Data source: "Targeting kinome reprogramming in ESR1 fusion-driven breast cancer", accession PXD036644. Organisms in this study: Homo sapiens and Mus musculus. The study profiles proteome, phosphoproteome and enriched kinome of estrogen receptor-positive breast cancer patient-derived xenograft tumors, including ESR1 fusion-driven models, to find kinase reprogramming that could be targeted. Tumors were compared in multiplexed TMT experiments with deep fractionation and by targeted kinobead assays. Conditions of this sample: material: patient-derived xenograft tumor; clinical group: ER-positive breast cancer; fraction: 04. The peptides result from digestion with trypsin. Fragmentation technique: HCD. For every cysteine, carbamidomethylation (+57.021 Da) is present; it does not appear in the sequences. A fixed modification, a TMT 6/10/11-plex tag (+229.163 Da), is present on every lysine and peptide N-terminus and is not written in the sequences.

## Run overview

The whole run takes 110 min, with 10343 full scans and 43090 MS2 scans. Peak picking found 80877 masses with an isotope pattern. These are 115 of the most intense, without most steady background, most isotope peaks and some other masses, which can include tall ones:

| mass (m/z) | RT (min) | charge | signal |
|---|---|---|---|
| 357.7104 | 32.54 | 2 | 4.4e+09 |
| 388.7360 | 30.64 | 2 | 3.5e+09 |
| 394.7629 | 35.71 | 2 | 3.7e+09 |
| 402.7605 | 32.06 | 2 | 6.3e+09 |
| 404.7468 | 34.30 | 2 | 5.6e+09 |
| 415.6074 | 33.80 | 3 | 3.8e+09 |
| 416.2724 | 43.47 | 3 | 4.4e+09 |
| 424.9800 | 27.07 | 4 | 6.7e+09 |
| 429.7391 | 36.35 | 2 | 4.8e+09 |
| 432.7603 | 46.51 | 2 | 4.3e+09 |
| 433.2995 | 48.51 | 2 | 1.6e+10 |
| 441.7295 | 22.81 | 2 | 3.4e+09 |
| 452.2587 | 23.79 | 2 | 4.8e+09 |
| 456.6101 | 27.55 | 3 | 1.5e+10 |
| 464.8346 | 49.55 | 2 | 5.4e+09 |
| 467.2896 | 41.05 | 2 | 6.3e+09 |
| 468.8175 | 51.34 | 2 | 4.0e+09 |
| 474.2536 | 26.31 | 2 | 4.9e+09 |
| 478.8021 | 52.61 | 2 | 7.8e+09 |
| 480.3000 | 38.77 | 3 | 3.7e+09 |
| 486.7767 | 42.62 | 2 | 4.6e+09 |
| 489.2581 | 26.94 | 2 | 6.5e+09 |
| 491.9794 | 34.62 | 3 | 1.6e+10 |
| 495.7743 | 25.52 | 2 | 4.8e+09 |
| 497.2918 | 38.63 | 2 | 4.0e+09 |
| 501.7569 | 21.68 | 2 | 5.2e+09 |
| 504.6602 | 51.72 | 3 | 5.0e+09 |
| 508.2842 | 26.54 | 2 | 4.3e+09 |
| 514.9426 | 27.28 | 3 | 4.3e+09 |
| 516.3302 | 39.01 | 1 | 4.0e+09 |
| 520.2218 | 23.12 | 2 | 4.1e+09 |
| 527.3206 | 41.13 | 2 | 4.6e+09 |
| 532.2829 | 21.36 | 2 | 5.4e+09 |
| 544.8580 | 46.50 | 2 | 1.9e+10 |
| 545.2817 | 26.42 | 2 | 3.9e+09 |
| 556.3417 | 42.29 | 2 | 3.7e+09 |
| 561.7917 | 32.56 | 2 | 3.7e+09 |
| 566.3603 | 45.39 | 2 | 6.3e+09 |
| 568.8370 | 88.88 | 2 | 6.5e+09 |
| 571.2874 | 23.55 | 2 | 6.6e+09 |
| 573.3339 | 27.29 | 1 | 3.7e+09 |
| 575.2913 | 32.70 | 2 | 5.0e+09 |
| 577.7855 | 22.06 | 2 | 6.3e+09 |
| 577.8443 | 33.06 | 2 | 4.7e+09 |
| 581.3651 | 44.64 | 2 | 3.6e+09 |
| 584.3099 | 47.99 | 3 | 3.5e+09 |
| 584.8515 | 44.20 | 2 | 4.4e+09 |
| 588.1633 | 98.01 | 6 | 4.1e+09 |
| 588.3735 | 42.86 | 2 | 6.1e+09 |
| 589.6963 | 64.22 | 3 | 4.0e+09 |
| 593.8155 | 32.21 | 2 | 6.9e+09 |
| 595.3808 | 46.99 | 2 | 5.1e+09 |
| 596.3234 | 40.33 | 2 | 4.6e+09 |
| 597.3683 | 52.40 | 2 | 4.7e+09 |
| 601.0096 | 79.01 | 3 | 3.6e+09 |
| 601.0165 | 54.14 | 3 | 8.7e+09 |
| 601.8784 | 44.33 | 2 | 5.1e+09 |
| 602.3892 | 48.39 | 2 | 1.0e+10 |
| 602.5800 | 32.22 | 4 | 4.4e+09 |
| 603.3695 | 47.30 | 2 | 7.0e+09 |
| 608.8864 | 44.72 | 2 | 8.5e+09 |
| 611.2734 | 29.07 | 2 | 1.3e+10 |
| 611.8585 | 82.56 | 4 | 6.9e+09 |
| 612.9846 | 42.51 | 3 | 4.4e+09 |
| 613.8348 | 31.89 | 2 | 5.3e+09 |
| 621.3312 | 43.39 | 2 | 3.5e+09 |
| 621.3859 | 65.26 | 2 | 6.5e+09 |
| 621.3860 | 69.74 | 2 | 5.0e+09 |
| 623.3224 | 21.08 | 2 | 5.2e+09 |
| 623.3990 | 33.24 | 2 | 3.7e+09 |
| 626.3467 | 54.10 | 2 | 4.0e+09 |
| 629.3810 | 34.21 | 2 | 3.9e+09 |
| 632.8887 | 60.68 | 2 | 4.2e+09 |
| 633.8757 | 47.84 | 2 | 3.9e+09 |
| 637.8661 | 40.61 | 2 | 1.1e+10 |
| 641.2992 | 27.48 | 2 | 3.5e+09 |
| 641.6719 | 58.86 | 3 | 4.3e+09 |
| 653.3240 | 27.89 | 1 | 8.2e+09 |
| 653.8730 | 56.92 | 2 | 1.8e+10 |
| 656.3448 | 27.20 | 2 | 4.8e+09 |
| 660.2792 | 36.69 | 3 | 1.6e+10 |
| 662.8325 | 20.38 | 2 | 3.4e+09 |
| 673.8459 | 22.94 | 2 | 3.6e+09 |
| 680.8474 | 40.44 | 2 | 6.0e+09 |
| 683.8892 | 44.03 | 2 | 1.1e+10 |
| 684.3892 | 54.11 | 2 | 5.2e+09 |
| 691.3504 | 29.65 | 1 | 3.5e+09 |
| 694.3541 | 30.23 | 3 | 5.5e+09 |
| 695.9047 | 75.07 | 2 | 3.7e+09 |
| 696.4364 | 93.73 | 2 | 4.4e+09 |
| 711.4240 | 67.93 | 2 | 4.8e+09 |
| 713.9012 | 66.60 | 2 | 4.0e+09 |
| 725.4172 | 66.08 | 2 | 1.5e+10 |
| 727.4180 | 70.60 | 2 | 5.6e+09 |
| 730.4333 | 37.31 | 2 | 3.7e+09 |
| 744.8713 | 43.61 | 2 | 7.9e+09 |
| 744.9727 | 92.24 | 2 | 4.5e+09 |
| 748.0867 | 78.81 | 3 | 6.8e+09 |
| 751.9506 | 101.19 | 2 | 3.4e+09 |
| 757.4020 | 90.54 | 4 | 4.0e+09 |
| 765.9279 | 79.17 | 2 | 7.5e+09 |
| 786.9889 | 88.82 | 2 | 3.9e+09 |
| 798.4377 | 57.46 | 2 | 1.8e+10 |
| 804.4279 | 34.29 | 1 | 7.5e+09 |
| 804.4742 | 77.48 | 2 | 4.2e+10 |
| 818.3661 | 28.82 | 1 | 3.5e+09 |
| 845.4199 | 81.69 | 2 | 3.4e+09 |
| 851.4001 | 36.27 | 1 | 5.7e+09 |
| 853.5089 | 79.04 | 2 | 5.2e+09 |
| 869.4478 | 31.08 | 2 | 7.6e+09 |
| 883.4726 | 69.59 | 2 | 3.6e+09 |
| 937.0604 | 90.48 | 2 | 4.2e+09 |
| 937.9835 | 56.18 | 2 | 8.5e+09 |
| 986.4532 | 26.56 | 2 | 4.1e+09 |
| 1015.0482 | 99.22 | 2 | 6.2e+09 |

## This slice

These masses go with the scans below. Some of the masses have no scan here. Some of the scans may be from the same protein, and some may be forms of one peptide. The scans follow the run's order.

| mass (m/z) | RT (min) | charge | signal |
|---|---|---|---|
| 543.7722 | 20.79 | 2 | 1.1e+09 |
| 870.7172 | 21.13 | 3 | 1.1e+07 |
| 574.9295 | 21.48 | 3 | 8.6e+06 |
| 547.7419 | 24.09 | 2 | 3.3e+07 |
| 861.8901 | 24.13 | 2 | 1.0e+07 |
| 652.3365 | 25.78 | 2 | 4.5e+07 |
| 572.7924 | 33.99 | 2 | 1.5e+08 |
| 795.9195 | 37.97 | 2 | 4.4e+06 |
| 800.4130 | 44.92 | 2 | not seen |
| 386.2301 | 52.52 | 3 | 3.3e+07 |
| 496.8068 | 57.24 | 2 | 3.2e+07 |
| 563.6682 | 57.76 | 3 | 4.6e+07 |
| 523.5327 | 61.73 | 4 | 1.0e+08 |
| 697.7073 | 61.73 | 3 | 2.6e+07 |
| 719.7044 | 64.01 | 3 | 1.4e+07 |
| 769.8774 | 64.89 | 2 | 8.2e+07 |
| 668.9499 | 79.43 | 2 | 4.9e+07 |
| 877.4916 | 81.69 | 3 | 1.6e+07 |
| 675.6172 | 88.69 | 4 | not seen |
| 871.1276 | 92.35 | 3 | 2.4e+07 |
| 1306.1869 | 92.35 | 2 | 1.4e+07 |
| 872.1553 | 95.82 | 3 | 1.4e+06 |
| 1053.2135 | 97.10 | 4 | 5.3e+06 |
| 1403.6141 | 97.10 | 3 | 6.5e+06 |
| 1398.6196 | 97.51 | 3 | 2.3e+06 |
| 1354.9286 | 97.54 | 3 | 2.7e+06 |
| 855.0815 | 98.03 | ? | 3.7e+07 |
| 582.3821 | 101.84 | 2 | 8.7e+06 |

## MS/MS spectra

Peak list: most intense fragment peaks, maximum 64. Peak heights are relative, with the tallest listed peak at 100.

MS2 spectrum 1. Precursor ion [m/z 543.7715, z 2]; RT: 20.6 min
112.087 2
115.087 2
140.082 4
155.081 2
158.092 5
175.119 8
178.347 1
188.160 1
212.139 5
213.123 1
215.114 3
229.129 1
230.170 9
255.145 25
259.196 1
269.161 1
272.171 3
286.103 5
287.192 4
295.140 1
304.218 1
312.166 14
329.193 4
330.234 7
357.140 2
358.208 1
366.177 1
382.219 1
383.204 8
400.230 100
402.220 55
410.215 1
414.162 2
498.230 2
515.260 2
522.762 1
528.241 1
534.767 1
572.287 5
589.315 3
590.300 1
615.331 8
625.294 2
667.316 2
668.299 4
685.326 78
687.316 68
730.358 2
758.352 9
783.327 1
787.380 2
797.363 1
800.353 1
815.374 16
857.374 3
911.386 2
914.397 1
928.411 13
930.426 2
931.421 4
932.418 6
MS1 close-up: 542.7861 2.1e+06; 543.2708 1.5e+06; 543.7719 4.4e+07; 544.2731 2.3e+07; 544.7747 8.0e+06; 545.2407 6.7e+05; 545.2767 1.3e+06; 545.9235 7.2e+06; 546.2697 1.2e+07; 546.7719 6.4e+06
Likeliest peptide: GDP[Oxidation]GDAGPR, leaning
From: Collagen alpha-2(VI) chain (Col6a2, Q02788, Mus musculus), if the peptide is right
Fragment ions: imm(R-NH3) = 112.087, int. GP = 155.081, y1-NH3 = 158.092, y1 = 175.119, intact tag = 230.170, y2-NH3 = 255.145, a1 = 259.196, y2 = 272.171, int. DP[Oxidation]G = 286.103, b1 = 287.192, y3-NH3 = 312.166, y3 = 329.193, int. P[Oxidation]GDA = 357.140, y4-H2O = 382.219, y4-NH3 = 383.204, y4 = 400.230, b2 = 402.220, int. P[Oxidation]GDAG = 414.162, y5-NH3 = 498.230, parent-H2O²⁺ = 534.767, b4 = 572.287, y7-H2O = 667.316, y7-NH3 = 668.299, y7 = 685.326, b5 = 687.316, a6 = 730.358, b6 = 758.352, y8-NH3 = 783.327, a7 = 787.380, b7-H2O = 797.363, y8 = 800.353, b7 = 815.374

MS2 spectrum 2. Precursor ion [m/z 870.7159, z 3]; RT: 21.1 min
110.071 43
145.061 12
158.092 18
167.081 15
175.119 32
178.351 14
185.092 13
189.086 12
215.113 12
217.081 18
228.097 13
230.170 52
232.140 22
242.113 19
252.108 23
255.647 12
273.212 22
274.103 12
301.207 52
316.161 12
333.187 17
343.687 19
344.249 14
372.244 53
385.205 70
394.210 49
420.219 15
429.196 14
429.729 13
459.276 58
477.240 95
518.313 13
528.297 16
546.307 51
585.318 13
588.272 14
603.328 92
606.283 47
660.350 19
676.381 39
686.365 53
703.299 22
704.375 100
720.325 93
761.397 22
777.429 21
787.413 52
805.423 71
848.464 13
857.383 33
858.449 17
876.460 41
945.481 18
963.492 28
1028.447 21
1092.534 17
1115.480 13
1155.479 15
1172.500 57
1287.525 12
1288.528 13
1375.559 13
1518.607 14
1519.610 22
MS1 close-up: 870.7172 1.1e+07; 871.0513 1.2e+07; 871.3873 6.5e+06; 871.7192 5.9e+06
Likeliest peptide: AASSGTTASEGSSDGSGNHNEGSTGR, confident
From: Trinucleotide repeat-containing gene 6C protein (TNRC6C, Q9HCJ0, Homo sapiens)
Fragment ions: imm(H) = 110.071, int. SG = 145.061, y1-NH3 = 158.092, y1 = 175.119, int. ST = 189.086, y2-NH3 = 215.113, int. SE = 217.081, intact tag = 230.170, y2 = 232.140, int. NH = 252.108, a1 = 273.212, int. SEG = 274.103, b1 = 301.207, y3-NH3 = 316.161, y3 = 333.187, a2 = 344.249, b2 = 372.244, y4 = 420.219, y8²⁺ = 429.196, b3 = 459.276, y5 = 477.240, a4 = 518.313, b4-H2O = 528.297, b4 = 546.307, b5-H2O = 585.318, y6-H2O = 588.272, b5 = 603.328, y6 = 606.283, a6 = 676.381, b6-H2O = 686.365, y7-NH3 = 703.299, b6 = 704.375, y7 = 720.325, a7 = 777.429, b7-H2O = 787.413, b7 = 805.423, a8 = 848.464, y8 = 857.383, b8-H2O = 858.449, b8 = 876.460, b9-H2O = 945.481, b9 = 963.492, y10 = 1028.447, b10 = 1092.534, y11 = 1115.480, y25²⁺ = 1155.479, y12 = 1172.500, y13 = 1287.525, y13 M+1 = 1288.528, y16 = 1518.607, y16 M+1 = 1519.610

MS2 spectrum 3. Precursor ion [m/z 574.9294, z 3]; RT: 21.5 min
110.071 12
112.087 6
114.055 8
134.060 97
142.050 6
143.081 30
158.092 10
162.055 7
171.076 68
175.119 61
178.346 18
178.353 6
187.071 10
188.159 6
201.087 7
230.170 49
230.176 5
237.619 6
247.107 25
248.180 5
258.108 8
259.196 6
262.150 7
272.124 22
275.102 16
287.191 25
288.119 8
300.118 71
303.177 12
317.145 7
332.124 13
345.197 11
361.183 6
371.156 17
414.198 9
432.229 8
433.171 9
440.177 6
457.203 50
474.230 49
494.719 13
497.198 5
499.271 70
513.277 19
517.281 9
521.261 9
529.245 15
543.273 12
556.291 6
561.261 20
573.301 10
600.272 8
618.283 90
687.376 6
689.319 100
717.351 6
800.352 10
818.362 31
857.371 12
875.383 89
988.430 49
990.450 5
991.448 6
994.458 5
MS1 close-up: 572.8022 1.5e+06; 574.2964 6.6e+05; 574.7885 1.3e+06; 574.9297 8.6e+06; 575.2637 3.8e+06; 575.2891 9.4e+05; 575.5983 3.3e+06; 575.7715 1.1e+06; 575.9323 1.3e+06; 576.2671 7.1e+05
Likeliest peptide: unknown

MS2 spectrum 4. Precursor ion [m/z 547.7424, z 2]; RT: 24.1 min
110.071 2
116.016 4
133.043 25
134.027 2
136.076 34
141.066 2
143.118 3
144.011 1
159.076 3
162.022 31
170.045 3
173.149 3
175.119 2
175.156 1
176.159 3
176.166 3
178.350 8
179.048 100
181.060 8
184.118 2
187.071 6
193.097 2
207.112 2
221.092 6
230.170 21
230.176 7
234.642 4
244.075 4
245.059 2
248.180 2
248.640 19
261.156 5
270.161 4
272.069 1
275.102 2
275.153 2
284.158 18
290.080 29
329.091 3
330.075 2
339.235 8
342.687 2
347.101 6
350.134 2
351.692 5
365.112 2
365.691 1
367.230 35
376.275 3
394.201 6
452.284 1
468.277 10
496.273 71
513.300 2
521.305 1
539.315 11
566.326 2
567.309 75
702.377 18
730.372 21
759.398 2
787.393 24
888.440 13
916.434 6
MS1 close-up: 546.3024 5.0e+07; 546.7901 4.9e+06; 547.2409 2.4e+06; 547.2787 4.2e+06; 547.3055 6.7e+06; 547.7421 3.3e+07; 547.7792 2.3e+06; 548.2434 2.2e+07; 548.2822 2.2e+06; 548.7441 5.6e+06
Likeliest peptide: HEAYGEC, fairly confident
From: Collagen alpha-2(VI) chain (Col6a2, Q02788, Mus musculus)
Fragment ions: imm(H) = 110.071, imm(C(cam)) = 133.043, imm(Y) = 136.076, int. GE-CO = 159.076, y1 = 179.048, int. GE = 187.071, int. YG-CO = 193.097, int. YG = 221.092, intact tag = 230.170, y2-H2O = 290.080, a1 = 339.235, y3-H2O = 347.101, int. YGE = 350.134, y3 = 365.112, b4²⁺ = 365.691, b1 = 367.230, b5²⁺ = 394.201, a2 = 468.277, b2 = 496.273, a3 = 539.315, b3 = 567.309, a4 = 702.377, b4 = 730.372, a5 = 759.398, b5 = 787.393, a6 = 888.440, b6 = 916.434

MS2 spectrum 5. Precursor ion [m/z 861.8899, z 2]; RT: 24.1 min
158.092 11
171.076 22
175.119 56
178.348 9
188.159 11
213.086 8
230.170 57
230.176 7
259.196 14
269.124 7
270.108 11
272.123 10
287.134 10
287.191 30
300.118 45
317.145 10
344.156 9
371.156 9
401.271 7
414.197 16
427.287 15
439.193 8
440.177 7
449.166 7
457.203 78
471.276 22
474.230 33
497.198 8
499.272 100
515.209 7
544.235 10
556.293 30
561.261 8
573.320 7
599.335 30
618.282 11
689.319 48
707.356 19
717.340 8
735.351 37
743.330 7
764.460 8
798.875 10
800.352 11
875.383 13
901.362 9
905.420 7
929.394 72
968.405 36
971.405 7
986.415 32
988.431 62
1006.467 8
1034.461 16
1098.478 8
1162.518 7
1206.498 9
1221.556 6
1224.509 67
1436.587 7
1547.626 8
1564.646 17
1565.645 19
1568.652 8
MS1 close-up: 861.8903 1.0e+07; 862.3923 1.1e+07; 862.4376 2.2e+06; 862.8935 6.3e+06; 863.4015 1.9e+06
Likeliest peptide: none found

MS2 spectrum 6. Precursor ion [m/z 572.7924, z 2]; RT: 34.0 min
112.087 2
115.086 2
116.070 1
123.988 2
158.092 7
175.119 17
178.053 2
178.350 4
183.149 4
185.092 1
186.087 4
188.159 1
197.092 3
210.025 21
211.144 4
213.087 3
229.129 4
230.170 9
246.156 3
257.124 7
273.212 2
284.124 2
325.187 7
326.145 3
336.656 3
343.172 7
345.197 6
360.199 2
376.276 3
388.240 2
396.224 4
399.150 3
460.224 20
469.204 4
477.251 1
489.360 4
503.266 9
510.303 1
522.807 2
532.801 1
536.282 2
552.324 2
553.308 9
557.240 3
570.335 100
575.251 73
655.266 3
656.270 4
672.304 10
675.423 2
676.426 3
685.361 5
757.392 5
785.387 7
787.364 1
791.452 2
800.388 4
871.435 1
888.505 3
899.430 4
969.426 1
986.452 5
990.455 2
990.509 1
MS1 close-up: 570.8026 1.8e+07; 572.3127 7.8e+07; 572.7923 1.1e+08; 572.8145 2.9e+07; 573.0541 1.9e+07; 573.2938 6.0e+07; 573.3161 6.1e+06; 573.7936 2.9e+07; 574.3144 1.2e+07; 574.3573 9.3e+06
Likeliest peptide: DDDPLNAR, confident
From: Collagen alpha-2(VI) chain (Col6a2, Q02788, Mus musculus)
Fragment ions: imm(R-NH3) = 112.087, y1-NH3 = 158.092, y1 = 175.119, int. PL-CO = 183.149, int. DP-CO = 185.092, int. NA = 186.087, int. PL = 211.144, int. DP = 213.087, y2-NH3 = 229.129, intact tag = 230.170, y2 = 246.156, int. PLN = 325.187, y3-NH3 = 343.172, b1 = 345.197, y3 = 360.199, int. PLNA = 396.224, b2 = 460.224, y5-NH3 = 553.308, b3-H2O = 557.240, y5 = 570.335, b3 = 575.251, b4 = 672.304, y6 = 685.361, a5 = 757.392, b5 = 785.387, y7 = 800.388, a6 = 871.435, b6 = 899.430

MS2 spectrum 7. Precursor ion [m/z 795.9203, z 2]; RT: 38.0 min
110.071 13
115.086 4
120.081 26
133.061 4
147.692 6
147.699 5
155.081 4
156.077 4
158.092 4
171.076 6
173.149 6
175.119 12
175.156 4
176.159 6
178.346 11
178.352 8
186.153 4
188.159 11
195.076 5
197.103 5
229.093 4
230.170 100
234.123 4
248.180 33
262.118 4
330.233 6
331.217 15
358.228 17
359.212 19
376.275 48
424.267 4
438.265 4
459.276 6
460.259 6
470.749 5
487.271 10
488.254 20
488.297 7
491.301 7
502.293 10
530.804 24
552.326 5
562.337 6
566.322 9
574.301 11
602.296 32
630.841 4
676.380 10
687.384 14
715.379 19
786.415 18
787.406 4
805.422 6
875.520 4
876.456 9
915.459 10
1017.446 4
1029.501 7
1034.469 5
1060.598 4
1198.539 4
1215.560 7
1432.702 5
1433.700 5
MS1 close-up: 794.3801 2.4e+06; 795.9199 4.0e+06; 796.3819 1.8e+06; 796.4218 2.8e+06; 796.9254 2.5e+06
Likeliest peptide: EENLAENADK, confident
From: Ornithine aminotransferase, mitochondrial (Oat, P29758, Mus musculus)
Fragment ions: intact tag = 230.170, a1 = 331.217, b1 = 359.212, y1 = 376.275, a2 = 460.259, b2 = 488.254, y2 = 491.301, y3 = 562.337, a3 = 574.301, b3 = 602.296, y4 = 676.380, a4 = 687.384, b4 = 715.379, b5 = 786.415, parent-NH3²⁺ = 787.406, y5 = 805.422, y6 = 876.456, b6 = 915.459, b7 = 1029.501, b9-NH3 = 1198.539, b9 = 1215.560

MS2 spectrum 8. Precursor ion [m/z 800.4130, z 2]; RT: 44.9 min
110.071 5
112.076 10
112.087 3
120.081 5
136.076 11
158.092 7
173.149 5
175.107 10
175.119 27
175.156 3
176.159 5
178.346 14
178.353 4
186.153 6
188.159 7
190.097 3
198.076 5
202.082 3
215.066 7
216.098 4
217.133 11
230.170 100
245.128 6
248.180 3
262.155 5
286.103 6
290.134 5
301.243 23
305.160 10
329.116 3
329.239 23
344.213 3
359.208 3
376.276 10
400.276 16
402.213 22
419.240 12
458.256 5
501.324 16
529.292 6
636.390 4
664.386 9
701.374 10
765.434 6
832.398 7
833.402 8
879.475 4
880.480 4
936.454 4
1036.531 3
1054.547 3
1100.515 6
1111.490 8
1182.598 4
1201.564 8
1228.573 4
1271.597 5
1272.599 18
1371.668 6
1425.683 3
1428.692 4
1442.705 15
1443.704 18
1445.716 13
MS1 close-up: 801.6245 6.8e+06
Likeliest peptide: VATYTNSSQPFR, fairly confident
From: DNA polymerase delta subunit 2 (POLD2, P49005, Homo sapiens)
Fragment ions: imm(R-NH3) = 112.087, imm(F) = 120.081, imm(Y) = 136.076, y1-NH3 = 158.092, y1 = 175.119, intact tag = 230.170, a1 = 301.243, y2-NH3 = 305.160, b1 = 329.239, b2 = 400.276, y3-NH3 = 402.213, y3 = 419.240, b3 = 501.324, y4-H2O = 529.292, a4 = 636.390, b4 = 664.386, b5 = 765.434, b6 = 879.475, b6 M+1 = 880.480, y8 = 936.454, y11 = 1271.597

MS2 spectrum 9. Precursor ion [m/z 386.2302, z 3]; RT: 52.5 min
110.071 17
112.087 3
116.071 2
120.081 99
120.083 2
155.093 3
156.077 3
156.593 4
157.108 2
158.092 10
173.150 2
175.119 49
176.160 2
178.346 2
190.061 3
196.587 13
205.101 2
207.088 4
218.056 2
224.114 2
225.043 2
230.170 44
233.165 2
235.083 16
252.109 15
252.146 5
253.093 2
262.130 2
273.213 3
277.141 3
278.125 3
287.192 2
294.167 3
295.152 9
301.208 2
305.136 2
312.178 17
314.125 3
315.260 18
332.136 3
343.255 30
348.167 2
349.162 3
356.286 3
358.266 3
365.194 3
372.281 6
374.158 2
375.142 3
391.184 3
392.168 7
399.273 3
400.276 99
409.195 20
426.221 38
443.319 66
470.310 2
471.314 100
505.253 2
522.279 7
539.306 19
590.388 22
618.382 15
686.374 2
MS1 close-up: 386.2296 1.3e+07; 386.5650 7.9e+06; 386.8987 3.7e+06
Likeliest peptide: LGAFLNHR, confident
From: Mitochondrial import receptor subunit TOM40 homolog (TOMM40, O96008, Homo sapiens)
Fragment ions: imm(H) = 110.071, imm(R-NH3) = 112.087, imm(F) = 120.081, y2²⁺ = 156.593, y1-H2O = 157.108, y1-NH3 = 158.092, y1 = 175.119, y3-NH3²⁺ = 205.101, int. NH-CO = 224.114, intact tag = 230.170, int. NH = 252.109, y2-H2O = 294.167, y2-NH3 = 295.152, y2 = 312.178, a1 = 315.260, b1 = 343.255, int. LNH = 365.194, a2 = 372.281, b2 = 400.276, y3-NH3 = 409.195, y3 = 426.221, a3 = 443.319, b3 = 471.314, y4-NH3 = 522.279, y4 = 539.306, a4 = 590.388, b4 = 618.382, y5 = 686.374

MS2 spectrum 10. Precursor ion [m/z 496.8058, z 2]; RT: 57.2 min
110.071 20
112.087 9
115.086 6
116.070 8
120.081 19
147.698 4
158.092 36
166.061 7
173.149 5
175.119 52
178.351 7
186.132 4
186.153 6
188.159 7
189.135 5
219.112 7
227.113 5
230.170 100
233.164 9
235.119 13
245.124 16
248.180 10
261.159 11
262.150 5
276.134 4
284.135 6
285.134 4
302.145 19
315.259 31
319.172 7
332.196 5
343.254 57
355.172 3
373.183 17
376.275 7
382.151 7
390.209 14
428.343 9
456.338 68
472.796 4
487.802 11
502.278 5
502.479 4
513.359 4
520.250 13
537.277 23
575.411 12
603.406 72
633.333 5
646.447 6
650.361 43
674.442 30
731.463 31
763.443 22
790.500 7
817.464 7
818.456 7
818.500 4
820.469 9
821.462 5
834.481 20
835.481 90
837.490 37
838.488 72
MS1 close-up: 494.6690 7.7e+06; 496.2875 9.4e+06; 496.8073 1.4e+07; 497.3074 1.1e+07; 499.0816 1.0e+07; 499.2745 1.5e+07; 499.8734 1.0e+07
Likeliest peptide: LLFAGSR, confident
From: Semaphorin-4C (SEMA4C, Q9C0C4, Homo sapiens)
Fragment ions: imm(R-NH3) = 112.087, imm(F) = 120.081, y1-NH3 = 158.092, y1 = 175.119, int. FA = 219.112, intact tag = 230.170, int. LF-CO = 233.164, y2-NH3 = 245.124, int. LF = 261.159, y2 = 262.150, int. FAG = 276.134, y3-NH3 = 302.145, a1 = 315.259, y3 = 319.172, int. LFA = 332.196, b1 = 343.254, y4-NH3 = 373.183, y4 = 390.209, a2 = 428.343, b2 = 456.338, parent-H2O²⁺ = 487.802, y5-NH3 = 520.250, y5 = 537.277, a3 = 575.411, b3 = 603.406, y6-NH3 = 633.333, a4 = 646.447, y6 = 650.361, b4 = 674.442, b5 = 731.463, a6 = 790.500, b6 = 818.500

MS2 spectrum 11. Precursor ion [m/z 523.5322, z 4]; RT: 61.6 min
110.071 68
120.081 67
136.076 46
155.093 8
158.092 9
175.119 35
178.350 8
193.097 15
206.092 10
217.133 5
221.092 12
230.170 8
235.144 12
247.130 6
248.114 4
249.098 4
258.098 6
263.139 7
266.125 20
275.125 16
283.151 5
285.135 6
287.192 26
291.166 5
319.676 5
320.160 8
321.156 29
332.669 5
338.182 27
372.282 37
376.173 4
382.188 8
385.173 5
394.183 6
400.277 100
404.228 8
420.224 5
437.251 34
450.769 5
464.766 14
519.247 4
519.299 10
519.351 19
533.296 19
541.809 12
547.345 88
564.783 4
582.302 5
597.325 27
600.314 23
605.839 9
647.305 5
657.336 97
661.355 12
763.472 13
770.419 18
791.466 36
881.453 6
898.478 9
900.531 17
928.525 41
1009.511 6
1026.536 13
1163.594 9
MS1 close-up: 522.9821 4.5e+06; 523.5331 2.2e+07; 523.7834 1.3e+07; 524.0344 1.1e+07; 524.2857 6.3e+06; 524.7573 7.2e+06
Likeliest peptide: GLFPFHHQQIGYVYR, confident
From: Histidine-rich glycoprotein (Hrg, Q9ESB3, Mus musculus)
Fragment ions: imm(H) = 110.071, imm(F) = 120.081, imm(Y) = 136.076, y1-NH3 = 158.092, y1 = 175.119, int. GY-CO = 193.097, int. GY = 221.092, intact tag = 230.170, int. YV-CO = 235.144, int. HH-CO = 247.130, int. YV = 263.139, int. HQ = 266.125, int. HH = 275.125, int. FH = 285.135, b1 = 287.192, int. GYV = 320.160, y2-NH3 = 321.156, y2 = 338.182, a2 = 372.282, int. PFH = 382.188, int. HQQ = 394.183, b2 = 400.277, y3-NH3 = 420.224, y3 = 437.251, b6²⁺ = 464.766, int. PFHH = 519.247, a3 = 519.351, b7²⁺ = 533.296, b3 = 547.345, y9²⁺ = 582.302, b8²⁺ = 597.325, y4 = 600.314, int. PFHHQ = 647.305, y5 = 657.336, b9²⁺ = 661.355, a5 = 763.472, y6 = 770.419, b5 = 791.466, y7-NH3 = 881.453, y7 = 898.478, a6 = 900.531, b6 = 928.525, y8-NH3 = 1009.511, y8 = 1026.536, y9 = 1163.594

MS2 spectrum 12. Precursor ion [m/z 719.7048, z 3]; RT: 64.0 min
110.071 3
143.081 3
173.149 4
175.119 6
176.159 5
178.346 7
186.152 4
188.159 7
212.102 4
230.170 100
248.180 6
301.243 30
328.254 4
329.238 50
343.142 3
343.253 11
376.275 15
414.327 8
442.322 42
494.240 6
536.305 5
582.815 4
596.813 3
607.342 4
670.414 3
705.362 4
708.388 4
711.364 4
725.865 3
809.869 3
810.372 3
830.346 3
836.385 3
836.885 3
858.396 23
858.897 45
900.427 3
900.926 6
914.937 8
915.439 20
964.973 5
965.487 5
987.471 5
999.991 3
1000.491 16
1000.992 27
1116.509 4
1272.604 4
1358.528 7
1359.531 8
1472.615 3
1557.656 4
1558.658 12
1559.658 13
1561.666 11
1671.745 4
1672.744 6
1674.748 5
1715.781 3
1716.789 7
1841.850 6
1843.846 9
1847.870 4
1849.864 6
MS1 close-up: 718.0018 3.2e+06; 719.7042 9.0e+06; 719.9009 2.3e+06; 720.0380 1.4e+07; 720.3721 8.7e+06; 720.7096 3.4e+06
Likeliest peptide: VLPMNTGVEAGETACK + a sodium ion in place of a proton (+21.982 Da) (site open), fairly confident
From: Ornithine aminotransferase, mitochondrial (Oat, P29758, Mus musculus)
Fragment ions: intact tag = 230.170, a1 = 301.243, b1 = 329.238, int. PMN = 343.142, y1 = 376.275, a2 = 414.327, b2 = 442.322, y2 = 536.305, y3 = 607.342, b4 = 670.414, y4 = 708.388, y13²⁺ = 809.869, y13²⁺ M+1 = 810.372, y14²⁺ = 858.396, y14²⁺ M+1 = 858.897, y15²⁺ = 914.937, y7 = 965.487, y8 = 1116.509, y10 = 1272.604, y14 = 1715.781

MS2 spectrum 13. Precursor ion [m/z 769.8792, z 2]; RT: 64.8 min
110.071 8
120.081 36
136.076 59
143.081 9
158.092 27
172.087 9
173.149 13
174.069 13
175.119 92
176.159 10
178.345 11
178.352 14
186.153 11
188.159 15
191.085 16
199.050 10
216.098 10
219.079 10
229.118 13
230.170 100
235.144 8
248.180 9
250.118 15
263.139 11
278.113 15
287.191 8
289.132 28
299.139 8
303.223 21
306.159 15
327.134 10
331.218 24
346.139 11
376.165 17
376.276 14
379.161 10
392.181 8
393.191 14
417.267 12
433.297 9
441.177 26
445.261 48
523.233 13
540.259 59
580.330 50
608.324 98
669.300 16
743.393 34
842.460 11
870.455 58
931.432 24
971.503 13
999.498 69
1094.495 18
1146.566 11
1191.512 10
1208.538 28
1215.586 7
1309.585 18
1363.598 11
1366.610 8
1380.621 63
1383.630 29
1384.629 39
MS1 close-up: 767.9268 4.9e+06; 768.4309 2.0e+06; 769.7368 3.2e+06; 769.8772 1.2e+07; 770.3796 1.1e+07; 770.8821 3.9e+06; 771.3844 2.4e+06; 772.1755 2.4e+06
Likeliest peptide: TNYYVEFSMR, confident
From: Histidine-rich glycoprotein (Hrg, Q9ESB3, Mus musculus)
Fragment ions: imm(F) = 120.081, imm(Y) = 136.076, y1-NH3 = 158.092, y1 = 175.119, int. SM-CO = 191.085, int. SM = 219.079, int. VE = 229.118, intact tag = 230.170, int. YV-CO = 235.144, int. NY-CO = 250.118, int. YV = 263.139, int. NY = 278.113, y2-NH3 = 289.132, int. YY-CO = 299.139, a1 = 303.223, y2 = 306.159, int. YY = 327.134, b1 = 331.218, y3-NH3 = 376.165, int. YVE = 392.181, y3 = 393.191, a2 = 417.267, int. NYY = 441.177, b2 = 445.261, y4-NH3 = 523.233, y4 = 540.259, a3 = 580.330, b3 = 608.324, y5 = 669.300, a5 = 842.460, b5 = 870.455, y7 = 931.432, a6 = 971.503, b6 = 999.498, y8 = 1094.495, b7 = 1146.566, y9-NH3 = 1191.512, y9 = 1208.538, b8-H2O = 1215.586

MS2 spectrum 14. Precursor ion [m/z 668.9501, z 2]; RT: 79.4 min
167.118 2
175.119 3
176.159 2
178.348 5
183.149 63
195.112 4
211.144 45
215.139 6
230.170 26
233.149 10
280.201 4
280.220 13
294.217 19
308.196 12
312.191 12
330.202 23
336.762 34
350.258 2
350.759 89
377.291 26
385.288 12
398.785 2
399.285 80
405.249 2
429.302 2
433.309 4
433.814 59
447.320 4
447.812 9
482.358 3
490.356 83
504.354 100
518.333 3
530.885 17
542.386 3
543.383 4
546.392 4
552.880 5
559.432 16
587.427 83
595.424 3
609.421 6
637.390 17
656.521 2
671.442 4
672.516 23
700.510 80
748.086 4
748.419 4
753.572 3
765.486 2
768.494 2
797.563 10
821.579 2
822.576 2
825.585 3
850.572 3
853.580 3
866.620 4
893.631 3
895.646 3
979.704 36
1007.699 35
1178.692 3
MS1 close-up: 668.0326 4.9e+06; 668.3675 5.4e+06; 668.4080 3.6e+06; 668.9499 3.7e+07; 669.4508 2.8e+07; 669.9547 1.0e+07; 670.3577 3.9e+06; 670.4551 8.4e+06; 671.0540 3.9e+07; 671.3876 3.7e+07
Likeliest peptide: KLPPLPLT, confident
From: Mitochondrial import receptor subunit TOM40 homolog (TOMM40, O96008, Homo sapiens)
Fragment ions: y2-H2O = 215.139, intact tag = 230.170, y2 = 233.149, int. LPP = 308.196, y3-H2O = 312.191, y3 = 330.202, int. PPLP = 405.249, b4²⁺ = 447.812, b5²⁺ = 504.354, int. PPLPL = 518.333, b6²⁺ = 552.880, a1 = 559.432, b1 = 587.427, b7²⁺ = 609.421, y6 = 637.390, a2 = 672.516, b2 = 700.510, b3 = 797.563, a5 = 979.704, b5 = 1007.699

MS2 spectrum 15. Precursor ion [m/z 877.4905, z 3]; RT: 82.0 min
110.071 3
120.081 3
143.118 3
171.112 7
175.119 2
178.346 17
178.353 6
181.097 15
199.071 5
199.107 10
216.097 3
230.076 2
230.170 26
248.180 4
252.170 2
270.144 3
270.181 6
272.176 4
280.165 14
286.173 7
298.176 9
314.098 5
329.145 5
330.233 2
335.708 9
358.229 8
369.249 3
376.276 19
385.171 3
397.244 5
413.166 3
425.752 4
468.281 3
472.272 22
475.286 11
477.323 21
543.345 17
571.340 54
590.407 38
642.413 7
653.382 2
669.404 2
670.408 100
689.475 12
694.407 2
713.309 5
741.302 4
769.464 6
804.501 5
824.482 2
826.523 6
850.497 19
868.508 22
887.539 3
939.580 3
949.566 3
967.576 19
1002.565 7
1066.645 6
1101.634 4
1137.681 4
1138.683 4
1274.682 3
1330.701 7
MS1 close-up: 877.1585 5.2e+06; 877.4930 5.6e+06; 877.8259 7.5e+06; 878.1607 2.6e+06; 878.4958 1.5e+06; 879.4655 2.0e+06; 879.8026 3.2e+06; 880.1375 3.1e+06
Likeliest peptide: QNVVPTVVAVGGDVDM[Oxidation]DVLTK, fairly confident
From: Collagen alpha-2(VI) chain (Col6a2, Q02788, Mus musculus)
Fragment ions: int. VA-CO = 143.118, int. VA = 171.112, int. PT-H2O = 181.097, int. PT = 199.107, int. GGD = 230.076, intact tag = 230.170, int. VVA = 270.181, int. VPT-H2O = 280.165, int. VPT = 298.176, int. VGGD = 329.145, a1 = 330.233, b1 = 358.229, int. VVAV = 369.249, y1 = 376.276, int. VVPT = 397.244, int. PTVVA = 468.281, b2 = 472.272, y2 = 477.323, a3 = 543.345, b3 = 571.340, y3 = 590.407, a4 = 642.413, b4-NH3 = 653.382, b4 = 670.408, y4 = 689.475, y5 = 804.501, b6-H2O = 850.497, b6 = 868.508, y6-CH4SO = 887.539, a7 = 939.580, b7-H2O = 949.566, b7 = 967.576, y7-CH4SO = 1002.565, b8 = 1066.645, y8-CH4SO = 1101.634, b9 = 1137.681, b9 M+1 = 1138.683, y11-CH4SO = 1330.701

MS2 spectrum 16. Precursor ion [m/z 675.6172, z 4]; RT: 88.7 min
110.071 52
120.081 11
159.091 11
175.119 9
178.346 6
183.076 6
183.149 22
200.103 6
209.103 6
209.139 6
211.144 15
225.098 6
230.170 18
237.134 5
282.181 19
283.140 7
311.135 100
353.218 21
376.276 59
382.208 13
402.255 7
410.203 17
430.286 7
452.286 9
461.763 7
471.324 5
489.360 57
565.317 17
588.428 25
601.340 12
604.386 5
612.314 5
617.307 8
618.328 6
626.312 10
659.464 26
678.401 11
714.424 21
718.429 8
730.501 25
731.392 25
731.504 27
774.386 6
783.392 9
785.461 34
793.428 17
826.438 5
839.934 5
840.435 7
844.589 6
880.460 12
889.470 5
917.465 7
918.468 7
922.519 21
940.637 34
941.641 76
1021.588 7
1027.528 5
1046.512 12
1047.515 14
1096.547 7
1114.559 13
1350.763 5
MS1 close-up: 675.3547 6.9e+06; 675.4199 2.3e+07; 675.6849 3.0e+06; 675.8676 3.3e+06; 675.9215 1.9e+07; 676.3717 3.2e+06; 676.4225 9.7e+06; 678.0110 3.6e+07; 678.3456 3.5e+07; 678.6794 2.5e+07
Likeliest peptide: ATYLN[Deamidated]SFSHVGTGIVHAINNVVR, confident
From: Collagen alpha-2(VI) chain (Col6a2, Q02788, Mus musculus)
Fragment ions: imm(H) = 110.071, imm(F) = 120.081, y1 = 175.119, intact tag = 230.170, b2 = 402.255, y8²⁺ = 461.763, b3 = 565.317, y5 = 601.340, b9-H2O²⁺ = 617.307, b9²⁺ = 626.312, b4 = 678.401, y6 = 714.424, b13-H2O²⁺ = 774.386, b13²⁺ = 783.392, y7 = 785.461, b5 = 793.428, b14²⁺ = 839.934, b14²⁺ M+1 = 840.435, b6 = 880.460, b15²⁺ = 889.470, y8 = 922.519, y9 = 1021.588, b7 = 1027.528, b8-H2O = 1096.547, b8 = 1114.559

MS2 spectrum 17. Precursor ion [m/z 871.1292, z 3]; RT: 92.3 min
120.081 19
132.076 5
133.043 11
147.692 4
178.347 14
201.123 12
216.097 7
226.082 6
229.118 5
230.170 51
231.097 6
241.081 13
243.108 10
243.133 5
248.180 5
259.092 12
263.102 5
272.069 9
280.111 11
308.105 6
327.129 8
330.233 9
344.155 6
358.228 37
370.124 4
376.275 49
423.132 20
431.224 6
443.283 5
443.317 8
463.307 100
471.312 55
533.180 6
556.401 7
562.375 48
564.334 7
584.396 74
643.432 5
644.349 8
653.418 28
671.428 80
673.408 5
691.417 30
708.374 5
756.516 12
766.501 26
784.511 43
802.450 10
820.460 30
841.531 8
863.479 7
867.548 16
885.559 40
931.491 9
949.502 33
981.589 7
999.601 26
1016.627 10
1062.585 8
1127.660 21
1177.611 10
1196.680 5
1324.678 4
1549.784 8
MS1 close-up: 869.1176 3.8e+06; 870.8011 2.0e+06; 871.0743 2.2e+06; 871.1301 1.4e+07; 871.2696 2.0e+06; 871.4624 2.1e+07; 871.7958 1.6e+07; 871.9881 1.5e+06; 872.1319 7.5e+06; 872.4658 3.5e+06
Likeliest peptide: QLLSLTNQCFDIEEEVSK, confident
From: Serine/threonine-protein kinase TBK1 (TBK1, Q9UHD2, Homo sapiens)
Fragment ions: imm(F) = 120.081, imm(C(cam)) = 133.043, int. LS = 201.123, int. TN = 216.097, int. DI = 229.118, intact tag = 230.170, int. EE-CO = 231.097, int. EE-H2O = 241.081, int. NQ = 243.108, int. IE = 243.133, int. EE = 259.092, int. FD = 263.102, int. CF-CO = 280.111, int. CF = 308.105, a1 = 330.233, int. TNQ = 344.155, b1 = 358.228, y1 = 376.275, int. CFD = 423.132, a2 = 443.317, y2 = 463.307, b2 = 471.312, a3 = 556.401, y3 = 562.375, b3 = 584.396, a4 = 643.432, b4-H2O = 653.418, b4 = 671.428, y4-H2O = 673.408, y4 = 691.417, a5 = 756.516, b5-H2O = 766.501, b5 = 784.511, y5-H2O = 802.450, y5 = 820.460, b6-H2O = 867.548, b6 = 885.559, y6-H2O = 931.491, y6 = 949.502, b7-H2O = 981.589, b7 = 999.601, y7 = 1062.585, b8 = 1127.660, y8 = 1177.611, y9 = 1324.678, b11 = 1549.784

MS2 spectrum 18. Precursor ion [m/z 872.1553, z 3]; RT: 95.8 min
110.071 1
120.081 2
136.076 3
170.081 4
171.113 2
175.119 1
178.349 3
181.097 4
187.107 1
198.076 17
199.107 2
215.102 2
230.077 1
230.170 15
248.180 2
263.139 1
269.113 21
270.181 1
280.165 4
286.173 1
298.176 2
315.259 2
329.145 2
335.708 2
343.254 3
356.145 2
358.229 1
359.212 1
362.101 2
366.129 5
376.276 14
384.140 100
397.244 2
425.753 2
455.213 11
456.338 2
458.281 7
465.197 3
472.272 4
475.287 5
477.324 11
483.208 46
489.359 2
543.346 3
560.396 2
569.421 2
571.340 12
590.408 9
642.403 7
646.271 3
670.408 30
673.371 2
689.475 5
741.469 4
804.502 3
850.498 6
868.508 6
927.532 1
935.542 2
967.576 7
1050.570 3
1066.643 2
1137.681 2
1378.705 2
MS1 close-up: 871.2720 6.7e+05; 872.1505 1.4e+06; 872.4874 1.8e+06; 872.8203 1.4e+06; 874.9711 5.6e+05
Compared with scan 15, this peptide measures about 16.01 Da lighter. Recurring here: scan 15's b7, b8, b9, y1, y2, y3, y4 and y5.
Likeliest peptide: QNVVPTVVAVGGDVDMDVLTK, confident
From: Collagen alpha-2(VI) chain (Col6a2, Q02788, Mus musculus)
Fragment ions: int. GGD = 230.077, intact tag = 230.170, int. VVA = 270.181, int. VPT-H2O = 280.165, int. VPT = 298.176, int. VGGD = 329.145, b1 = 358.229, int. DMD = 362.101, y1 = 376.276, int. VVPT = 397.244, b2 = 472.272, y2 = 477.324, a3 = 543.346, b3 = 571.340, y3 = 590.408, b4 = 670.408, y4 = 689.475, y5 = 804.502, b6-H2O = 850.498, b6 = 868.508, y6 = 935.542, b7 = 967.576, y7 = 1050.570, b8 = 1066.643, b9 = 1137.681, y11 = 1378.705

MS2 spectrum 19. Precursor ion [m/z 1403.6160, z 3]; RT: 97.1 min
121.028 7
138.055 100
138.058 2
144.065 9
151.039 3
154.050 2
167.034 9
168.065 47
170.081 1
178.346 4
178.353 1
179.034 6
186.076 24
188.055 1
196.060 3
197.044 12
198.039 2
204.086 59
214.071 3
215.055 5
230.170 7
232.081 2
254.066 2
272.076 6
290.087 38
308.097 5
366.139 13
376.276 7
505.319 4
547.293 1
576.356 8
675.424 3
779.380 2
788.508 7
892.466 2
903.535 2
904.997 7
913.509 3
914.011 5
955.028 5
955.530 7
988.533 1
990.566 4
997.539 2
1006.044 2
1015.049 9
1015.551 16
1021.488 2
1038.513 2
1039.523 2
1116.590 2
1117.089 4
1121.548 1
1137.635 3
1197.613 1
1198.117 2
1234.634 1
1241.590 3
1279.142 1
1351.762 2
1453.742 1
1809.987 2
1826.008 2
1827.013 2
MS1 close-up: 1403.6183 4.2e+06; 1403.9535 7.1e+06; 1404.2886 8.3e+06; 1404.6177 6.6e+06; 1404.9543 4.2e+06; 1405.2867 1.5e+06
Likeliest peptide: NMTLFSDLVAEK plus an N-glycan near 2383 Da; its composition is open, fairly confident
From: Collagen alpha-2(VI) chain (Col6a2, Q02788, Mus musculus)
Fragment ions: HexNAc fragment = 138.055, HexNAc fragment = 144.065, HexNAc-2H2O = 168.065, HexNAc-H2O = 186.076, HexNAc = 204.086, intact tag = 230.170, NeuGc-H2O = 290.087, NeuGc = 308.097, HexHexNAc = 366.139, y1 = 376.276, y2 = 505.319, y3 = 576.356, y4 = 675.424, y5 = 788.508, y6 = 903.535, Y0²⁺ = 913.509, Y0²⁺ M+1 = 914.011, y7 = 990.566, Y1²⁺ = 1015.049, Y1²⁺ M+1 = 1015.551, b7-NH3 = 1021.488, b7 = 1038.513, b7 M+1 = 1039.523, Y2²⁺ = 1116.590, Y2²⁺ M+1 = 1117.089, y8 = 1137.635, Y3²⁺ = 1197.613, Y3²⁺ M+1 = 1198.117, y10 = 1351.762, Y0 = 1826.008, Y0 M+1 = 1827.013

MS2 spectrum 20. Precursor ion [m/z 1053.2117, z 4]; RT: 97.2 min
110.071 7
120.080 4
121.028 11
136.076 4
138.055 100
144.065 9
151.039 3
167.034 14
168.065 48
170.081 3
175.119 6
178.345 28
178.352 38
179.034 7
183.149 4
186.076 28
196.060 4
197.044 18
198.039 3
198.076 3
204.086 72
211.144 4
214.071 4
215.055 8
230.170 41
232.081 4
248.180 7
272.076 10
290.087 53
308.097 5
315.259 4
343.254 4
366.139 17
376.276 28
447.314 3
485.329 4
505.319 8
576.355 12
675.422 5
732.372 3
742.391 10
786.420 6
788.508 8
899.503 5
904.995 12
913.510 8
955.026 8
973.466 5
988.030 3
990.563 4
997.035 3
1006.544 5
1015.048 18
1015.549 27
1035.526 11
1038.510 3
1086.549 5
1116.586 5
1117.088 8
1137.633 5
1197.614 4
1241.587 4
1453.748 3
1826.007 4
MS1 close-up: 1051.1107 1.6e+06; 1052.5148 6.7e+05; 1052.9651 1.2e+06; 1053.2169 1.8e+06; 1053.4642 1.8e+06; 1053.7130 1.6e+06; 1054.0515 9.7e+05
Likeliest peptide: NMTLFSDLVAEK, glycosylated (about 2384 Da of glycan, composition uncertain), fairly confident
From: Collagen alpha-2(VI) chain (Col6a2, Q02788, Mus musculus)
Fragment ions: imm(F) = 120.080, HexNAc fragment = 138.055, HexNAc fragment = 144.065, HexNAc-2H2O = 168.065, HexNAc-H2O = 186.076, HexNAc = 204.086, intact tag = 230.170, HexHexNAc = 366.139, y1 = 376.276, y2 = 505.319, y3 = 576.355, y4 = 675.422, y5 = 788.508, Y0²⁺ = 913.510, y7 = 990.563, Y1²⁺ = 1015.048, Y1²⁺ M+1 = 1015.549, b7 = 1038.510, Y2²⁺ = 1116.586, Y2²⁺ M+1 = 1117.088, y8 = 1137.633, Y3²⁺ = 1197.614, Y0 = 1826.007

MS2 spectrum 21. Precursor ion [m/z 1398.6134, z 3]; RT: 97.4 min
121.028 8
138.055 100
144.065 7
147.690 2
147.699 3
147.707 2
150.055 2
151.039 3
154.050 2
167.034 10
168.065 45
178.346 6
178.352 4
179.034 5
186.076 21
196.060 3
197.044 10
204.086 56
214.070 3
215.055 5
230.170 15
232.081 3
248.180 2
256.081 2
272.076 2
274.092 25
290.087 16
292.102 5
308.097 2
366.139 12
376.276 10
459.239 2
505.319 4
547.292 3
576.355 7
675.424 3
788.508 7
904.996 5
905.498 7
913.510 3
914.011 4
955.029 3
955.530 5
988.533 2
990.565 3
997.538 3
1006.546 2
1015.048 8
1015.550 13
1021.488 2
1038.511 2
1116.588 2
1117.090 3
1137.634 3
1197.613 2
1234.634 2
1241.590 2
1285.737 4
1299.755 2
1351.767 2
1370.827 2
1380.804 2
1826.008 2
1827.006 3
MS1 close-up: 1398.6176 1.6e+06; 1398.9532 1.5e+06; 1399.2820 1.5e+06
Likeliest peptide: NMTLFSDLVAEK plus an N-glycan near 2368 Da; its composition is open, fairly confident
From: Collagen alpha-2(VI) chain (Col6a2, Q02788, Mus musculus)
Fragment ions: HexNAc fragment = 138.055, HexNAc fragment = 144.065, HexNAc-2H2O = 168.065, HexNAc-H2O = 186.076, HexNAc = 204.086, intact tag = 230.170, NeuAc-H2O = 274.092, NeuAc = 292.102, HexHexNAc = 366.139, y1 = 376.276, y2 = 505.319, y3 = 576.355, y4 = 675.424, y5 = 788.508, Y0²⁺ = 913.510, Y0²⁺ M+1 = 914.011, y7 = 990.565, Y1²⁺ = 1015.048, Y1²⁺ M+1 = 1015.550, b7-NH3 = 1021.488, b7 = 1038.511, Y2²⁺ = 1116.588, Y2²⁺ M+1 = 1117.090, y8 = 1137.634, Y3²⁺ = 1197.613, y10 = 1351.767, Y0 = 1826.008, Y0 M+1 = 1827.006

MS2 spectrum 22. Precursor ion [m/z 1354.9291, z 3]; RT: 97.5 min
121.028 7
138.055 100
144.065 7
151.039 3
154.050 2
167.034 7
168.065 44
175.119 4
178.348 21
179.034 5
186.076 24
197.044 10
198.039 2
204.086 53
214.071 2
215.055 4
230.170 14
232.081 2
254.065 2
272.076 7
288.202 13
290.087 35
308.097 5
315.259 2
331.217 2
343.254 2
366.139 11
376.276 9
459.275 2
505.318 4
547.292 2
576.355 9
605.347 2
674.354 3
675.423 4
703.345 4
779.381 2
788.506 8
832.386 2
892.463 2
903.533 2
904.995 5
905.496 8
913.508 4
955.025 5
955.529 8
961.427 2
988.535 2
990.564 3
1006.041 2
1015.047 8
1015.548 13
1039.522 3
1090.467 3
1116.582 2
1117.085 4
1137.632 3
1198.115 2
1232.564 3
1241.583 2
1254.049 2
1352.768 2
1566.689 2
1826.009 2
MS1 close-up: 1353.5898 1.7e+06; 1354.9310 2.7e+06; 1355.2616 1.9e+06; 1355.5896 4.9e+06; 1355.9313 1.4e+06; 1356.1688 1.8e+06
Likeliest peptide: N[Glycan:HexNAc4Hex5NeuGc2]MTLFSDLVAEK, fairly confident
From: Collagen alpha-2(VI) chain (Col6a2, Q02788, Mus musculus)
Fragment ions: HexNAc fragment = 138.055, HexNAc fragment = 144.065, HexNAc-2H2O = 168.065, HexNAc-H2O = 186.076, HexNAc = 204.086, intact tag = 230.170, NeuGc-H2O = 290.087, NeuGc = 308.097, HexHexNAc = 366.139, y1 = 376.276, y2 = 505.318, y3 = 576.355, y4 = 675.423, y5 = 788.506, y6 = 903.533, Y0²⁺ = 913.508, y7 = 990.564, Y1²⁺ = 1015.047, Y1²⁺ M+1 = 1015.548, Y2²⁺ = 1116.582, Y2²⁺ M+1 = 1117.085, y8 = 1137.632, Y0 = 1826.009

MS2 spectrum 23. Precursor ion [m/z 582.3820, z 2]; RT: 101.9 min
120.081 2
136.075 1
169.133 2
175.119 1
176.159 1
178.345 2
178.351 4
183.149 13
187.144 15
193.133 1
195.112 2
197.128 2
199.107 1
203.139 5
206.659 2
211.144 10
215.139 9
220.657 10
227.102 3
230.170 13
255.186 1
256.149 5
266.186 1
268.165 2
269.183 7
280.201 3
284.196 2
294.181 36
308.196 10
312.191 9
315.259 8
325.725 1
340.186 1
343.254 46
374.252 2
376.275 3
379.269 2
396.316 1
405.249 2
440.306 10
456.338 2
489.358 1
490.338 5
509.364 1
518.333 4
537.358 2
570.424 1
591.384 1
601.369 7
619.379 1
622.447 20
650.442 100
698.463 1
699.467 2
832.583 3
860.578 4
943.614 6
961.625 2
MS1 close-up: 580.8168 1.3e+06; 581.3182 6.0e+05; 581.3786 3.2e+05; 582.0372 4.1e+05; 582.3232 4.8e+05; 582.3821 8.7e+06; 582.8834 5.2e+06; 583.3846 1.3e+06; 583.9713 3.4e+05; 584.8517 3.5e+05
Likeliest peptide: LPPLPLTLA, confident
From: Mitochondrial import receptor subunit TOM40 homolog (TOMM40, O96008, Homo sapiens)
Fragment ions: int. PL-CO = 183.149, int. LT-CO = 187.144, int. PP = 195.112, int. LT-H2O = 197.128, y2 = 203.139, int. PL = 211.144, int. LT = 215.139, intact tag = 230.170, int. PLT-H2O = 294.181, int. PPL = 308.196, int. PLT = 312.191, a1 = 315.259, b1 = 343.254, int. PPLP = 405.249, b2 = 440.306, a3 = 509.364, int. PPLPL = 518.333, b3 = 537.358, int. PPLPLT = 619.379, a4 = 622.447, b4 = 650.442, a6 = 832.583, b6 = 860.578, b7-H2O = 943.614, b7 = 961.625

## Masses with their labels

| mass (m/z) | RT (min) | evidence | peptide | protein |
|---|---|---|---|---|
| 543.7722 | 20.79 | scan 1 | GDP[Oxidation]GDAGPR (uncertain) | Col6a2, if the peptide is right |
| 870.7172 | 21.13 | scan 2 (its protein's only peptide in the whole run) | AASSGTTASEGSSDGSGNHNEGSTGR | TNRC6C (rests on one peptide) |
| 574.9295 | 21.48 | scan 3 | unlabelled | - |
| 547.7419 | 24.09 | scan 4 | HEAYGEC | Col6a2 |
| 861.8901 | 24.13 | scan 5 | unlabelled | - |
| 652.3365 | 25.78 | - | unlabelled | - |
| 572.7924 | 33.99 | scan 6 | DDDPLNAR | Col6a2 |
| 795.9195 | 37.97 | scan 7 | EENLAENADK | Oat |
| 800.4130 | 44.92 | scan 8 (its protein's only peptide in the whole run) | VATYTNSSQPFR | POLD2 (rests on one peptide) |
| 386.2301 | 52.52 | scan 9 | LGAFLNHR | TOMM40 |
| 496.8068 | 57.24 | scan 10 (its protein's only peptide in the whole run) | LLFAGSR | SEMA4C (rests on one peptide) |
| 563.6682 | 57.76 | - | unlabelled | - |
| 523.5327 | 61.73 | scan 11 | GLFPFHHQQIGYVYR | Hrg |
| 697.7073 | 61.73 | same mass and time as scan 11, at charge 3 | GLFPFHHQQIGYVYR | Hrg |
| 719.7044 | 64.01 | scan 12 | VLPMNTGVEAGETACK + a sodium ion in place of a proton (+21.982 Da) (site open) | Oat |
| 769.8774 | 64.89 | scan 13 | TNYYVEFSMR | Hrg |
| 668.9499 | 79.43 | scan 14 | KLPPLPLT | TOMM40 |
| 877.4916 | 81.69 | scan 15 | QNVVPTVVAVGGDVDM[Oxidation]DVLTK | Col6a2 |
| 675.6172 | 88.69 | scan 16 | ATYLN[Deamidated]SFSHVGTGIVHAINNVVR | Col6a2 |
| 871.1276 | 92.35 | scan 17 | QLLSLTNQCFDIEEEVSK | TBK1 |
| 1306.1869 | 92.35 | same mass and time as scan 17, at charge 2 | QLLSLTNQCFDIEEEVSK | TBK1 |
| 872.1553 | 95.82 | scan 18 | QNVVPTVVAVGGDVDMDVLTK | Col6a2 |
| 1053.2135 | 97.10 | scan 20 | NMTLFSDLVAEK, glycosylated (about 2384 Da of glycan, composition uncertain) | Col6a2 |
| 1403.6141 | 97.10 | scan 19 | NMTLFSDLVAEK, glycosylated (about 2383 Da of glycan, composition uncertain) | Col6a2 |
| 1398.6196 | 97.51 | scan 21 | NMTLFSDLVAEK with an N-glycan of about 2368 Da, composition not settled | Col6a2 |
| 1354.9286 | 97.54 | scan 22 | N[Glycan:HexNAc4Hex5NeuGc2]MTLFSDLVAEK | Col6a2 |
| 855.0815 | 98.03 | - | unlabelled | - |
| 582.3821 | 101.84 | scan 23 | LPPLPLTLA | TOMM40 |

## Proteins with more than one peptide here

- Scans 4, 6, 15, 16, 18, 19, 20, 21 and 22: 5 peptides of Collagen alpha-2(VI) chain (Col6a2, Q02788, Mus musculus). These scans cover residues 255-261, 800-811, 884-891, 923-945 and 982-1002 of its 1034 residues. Scan 1 may belong here too.
- Scans 7 and 12: 2 peptides of Ornithine aminotransferase, mitochondrial (Oat, P29758, Mus musculus). These scans cover residues 136-151 and 342-351 of its 439 residues.
- Scans 9, 14 and 23: 3 peptides of Mitochondrial import receptor subunit TOM40 homolog (TOMM40, O96008, Homo sapiens). These scans cover residues 331-348 of its 361 residues.
- Scans 11 and 13: 2 peptides of Histidine-rich glycoprotein (Hrg, Q9ESB3, Mus musculus). These scans cover residues 190-199 and 446-460 of its 525 residues.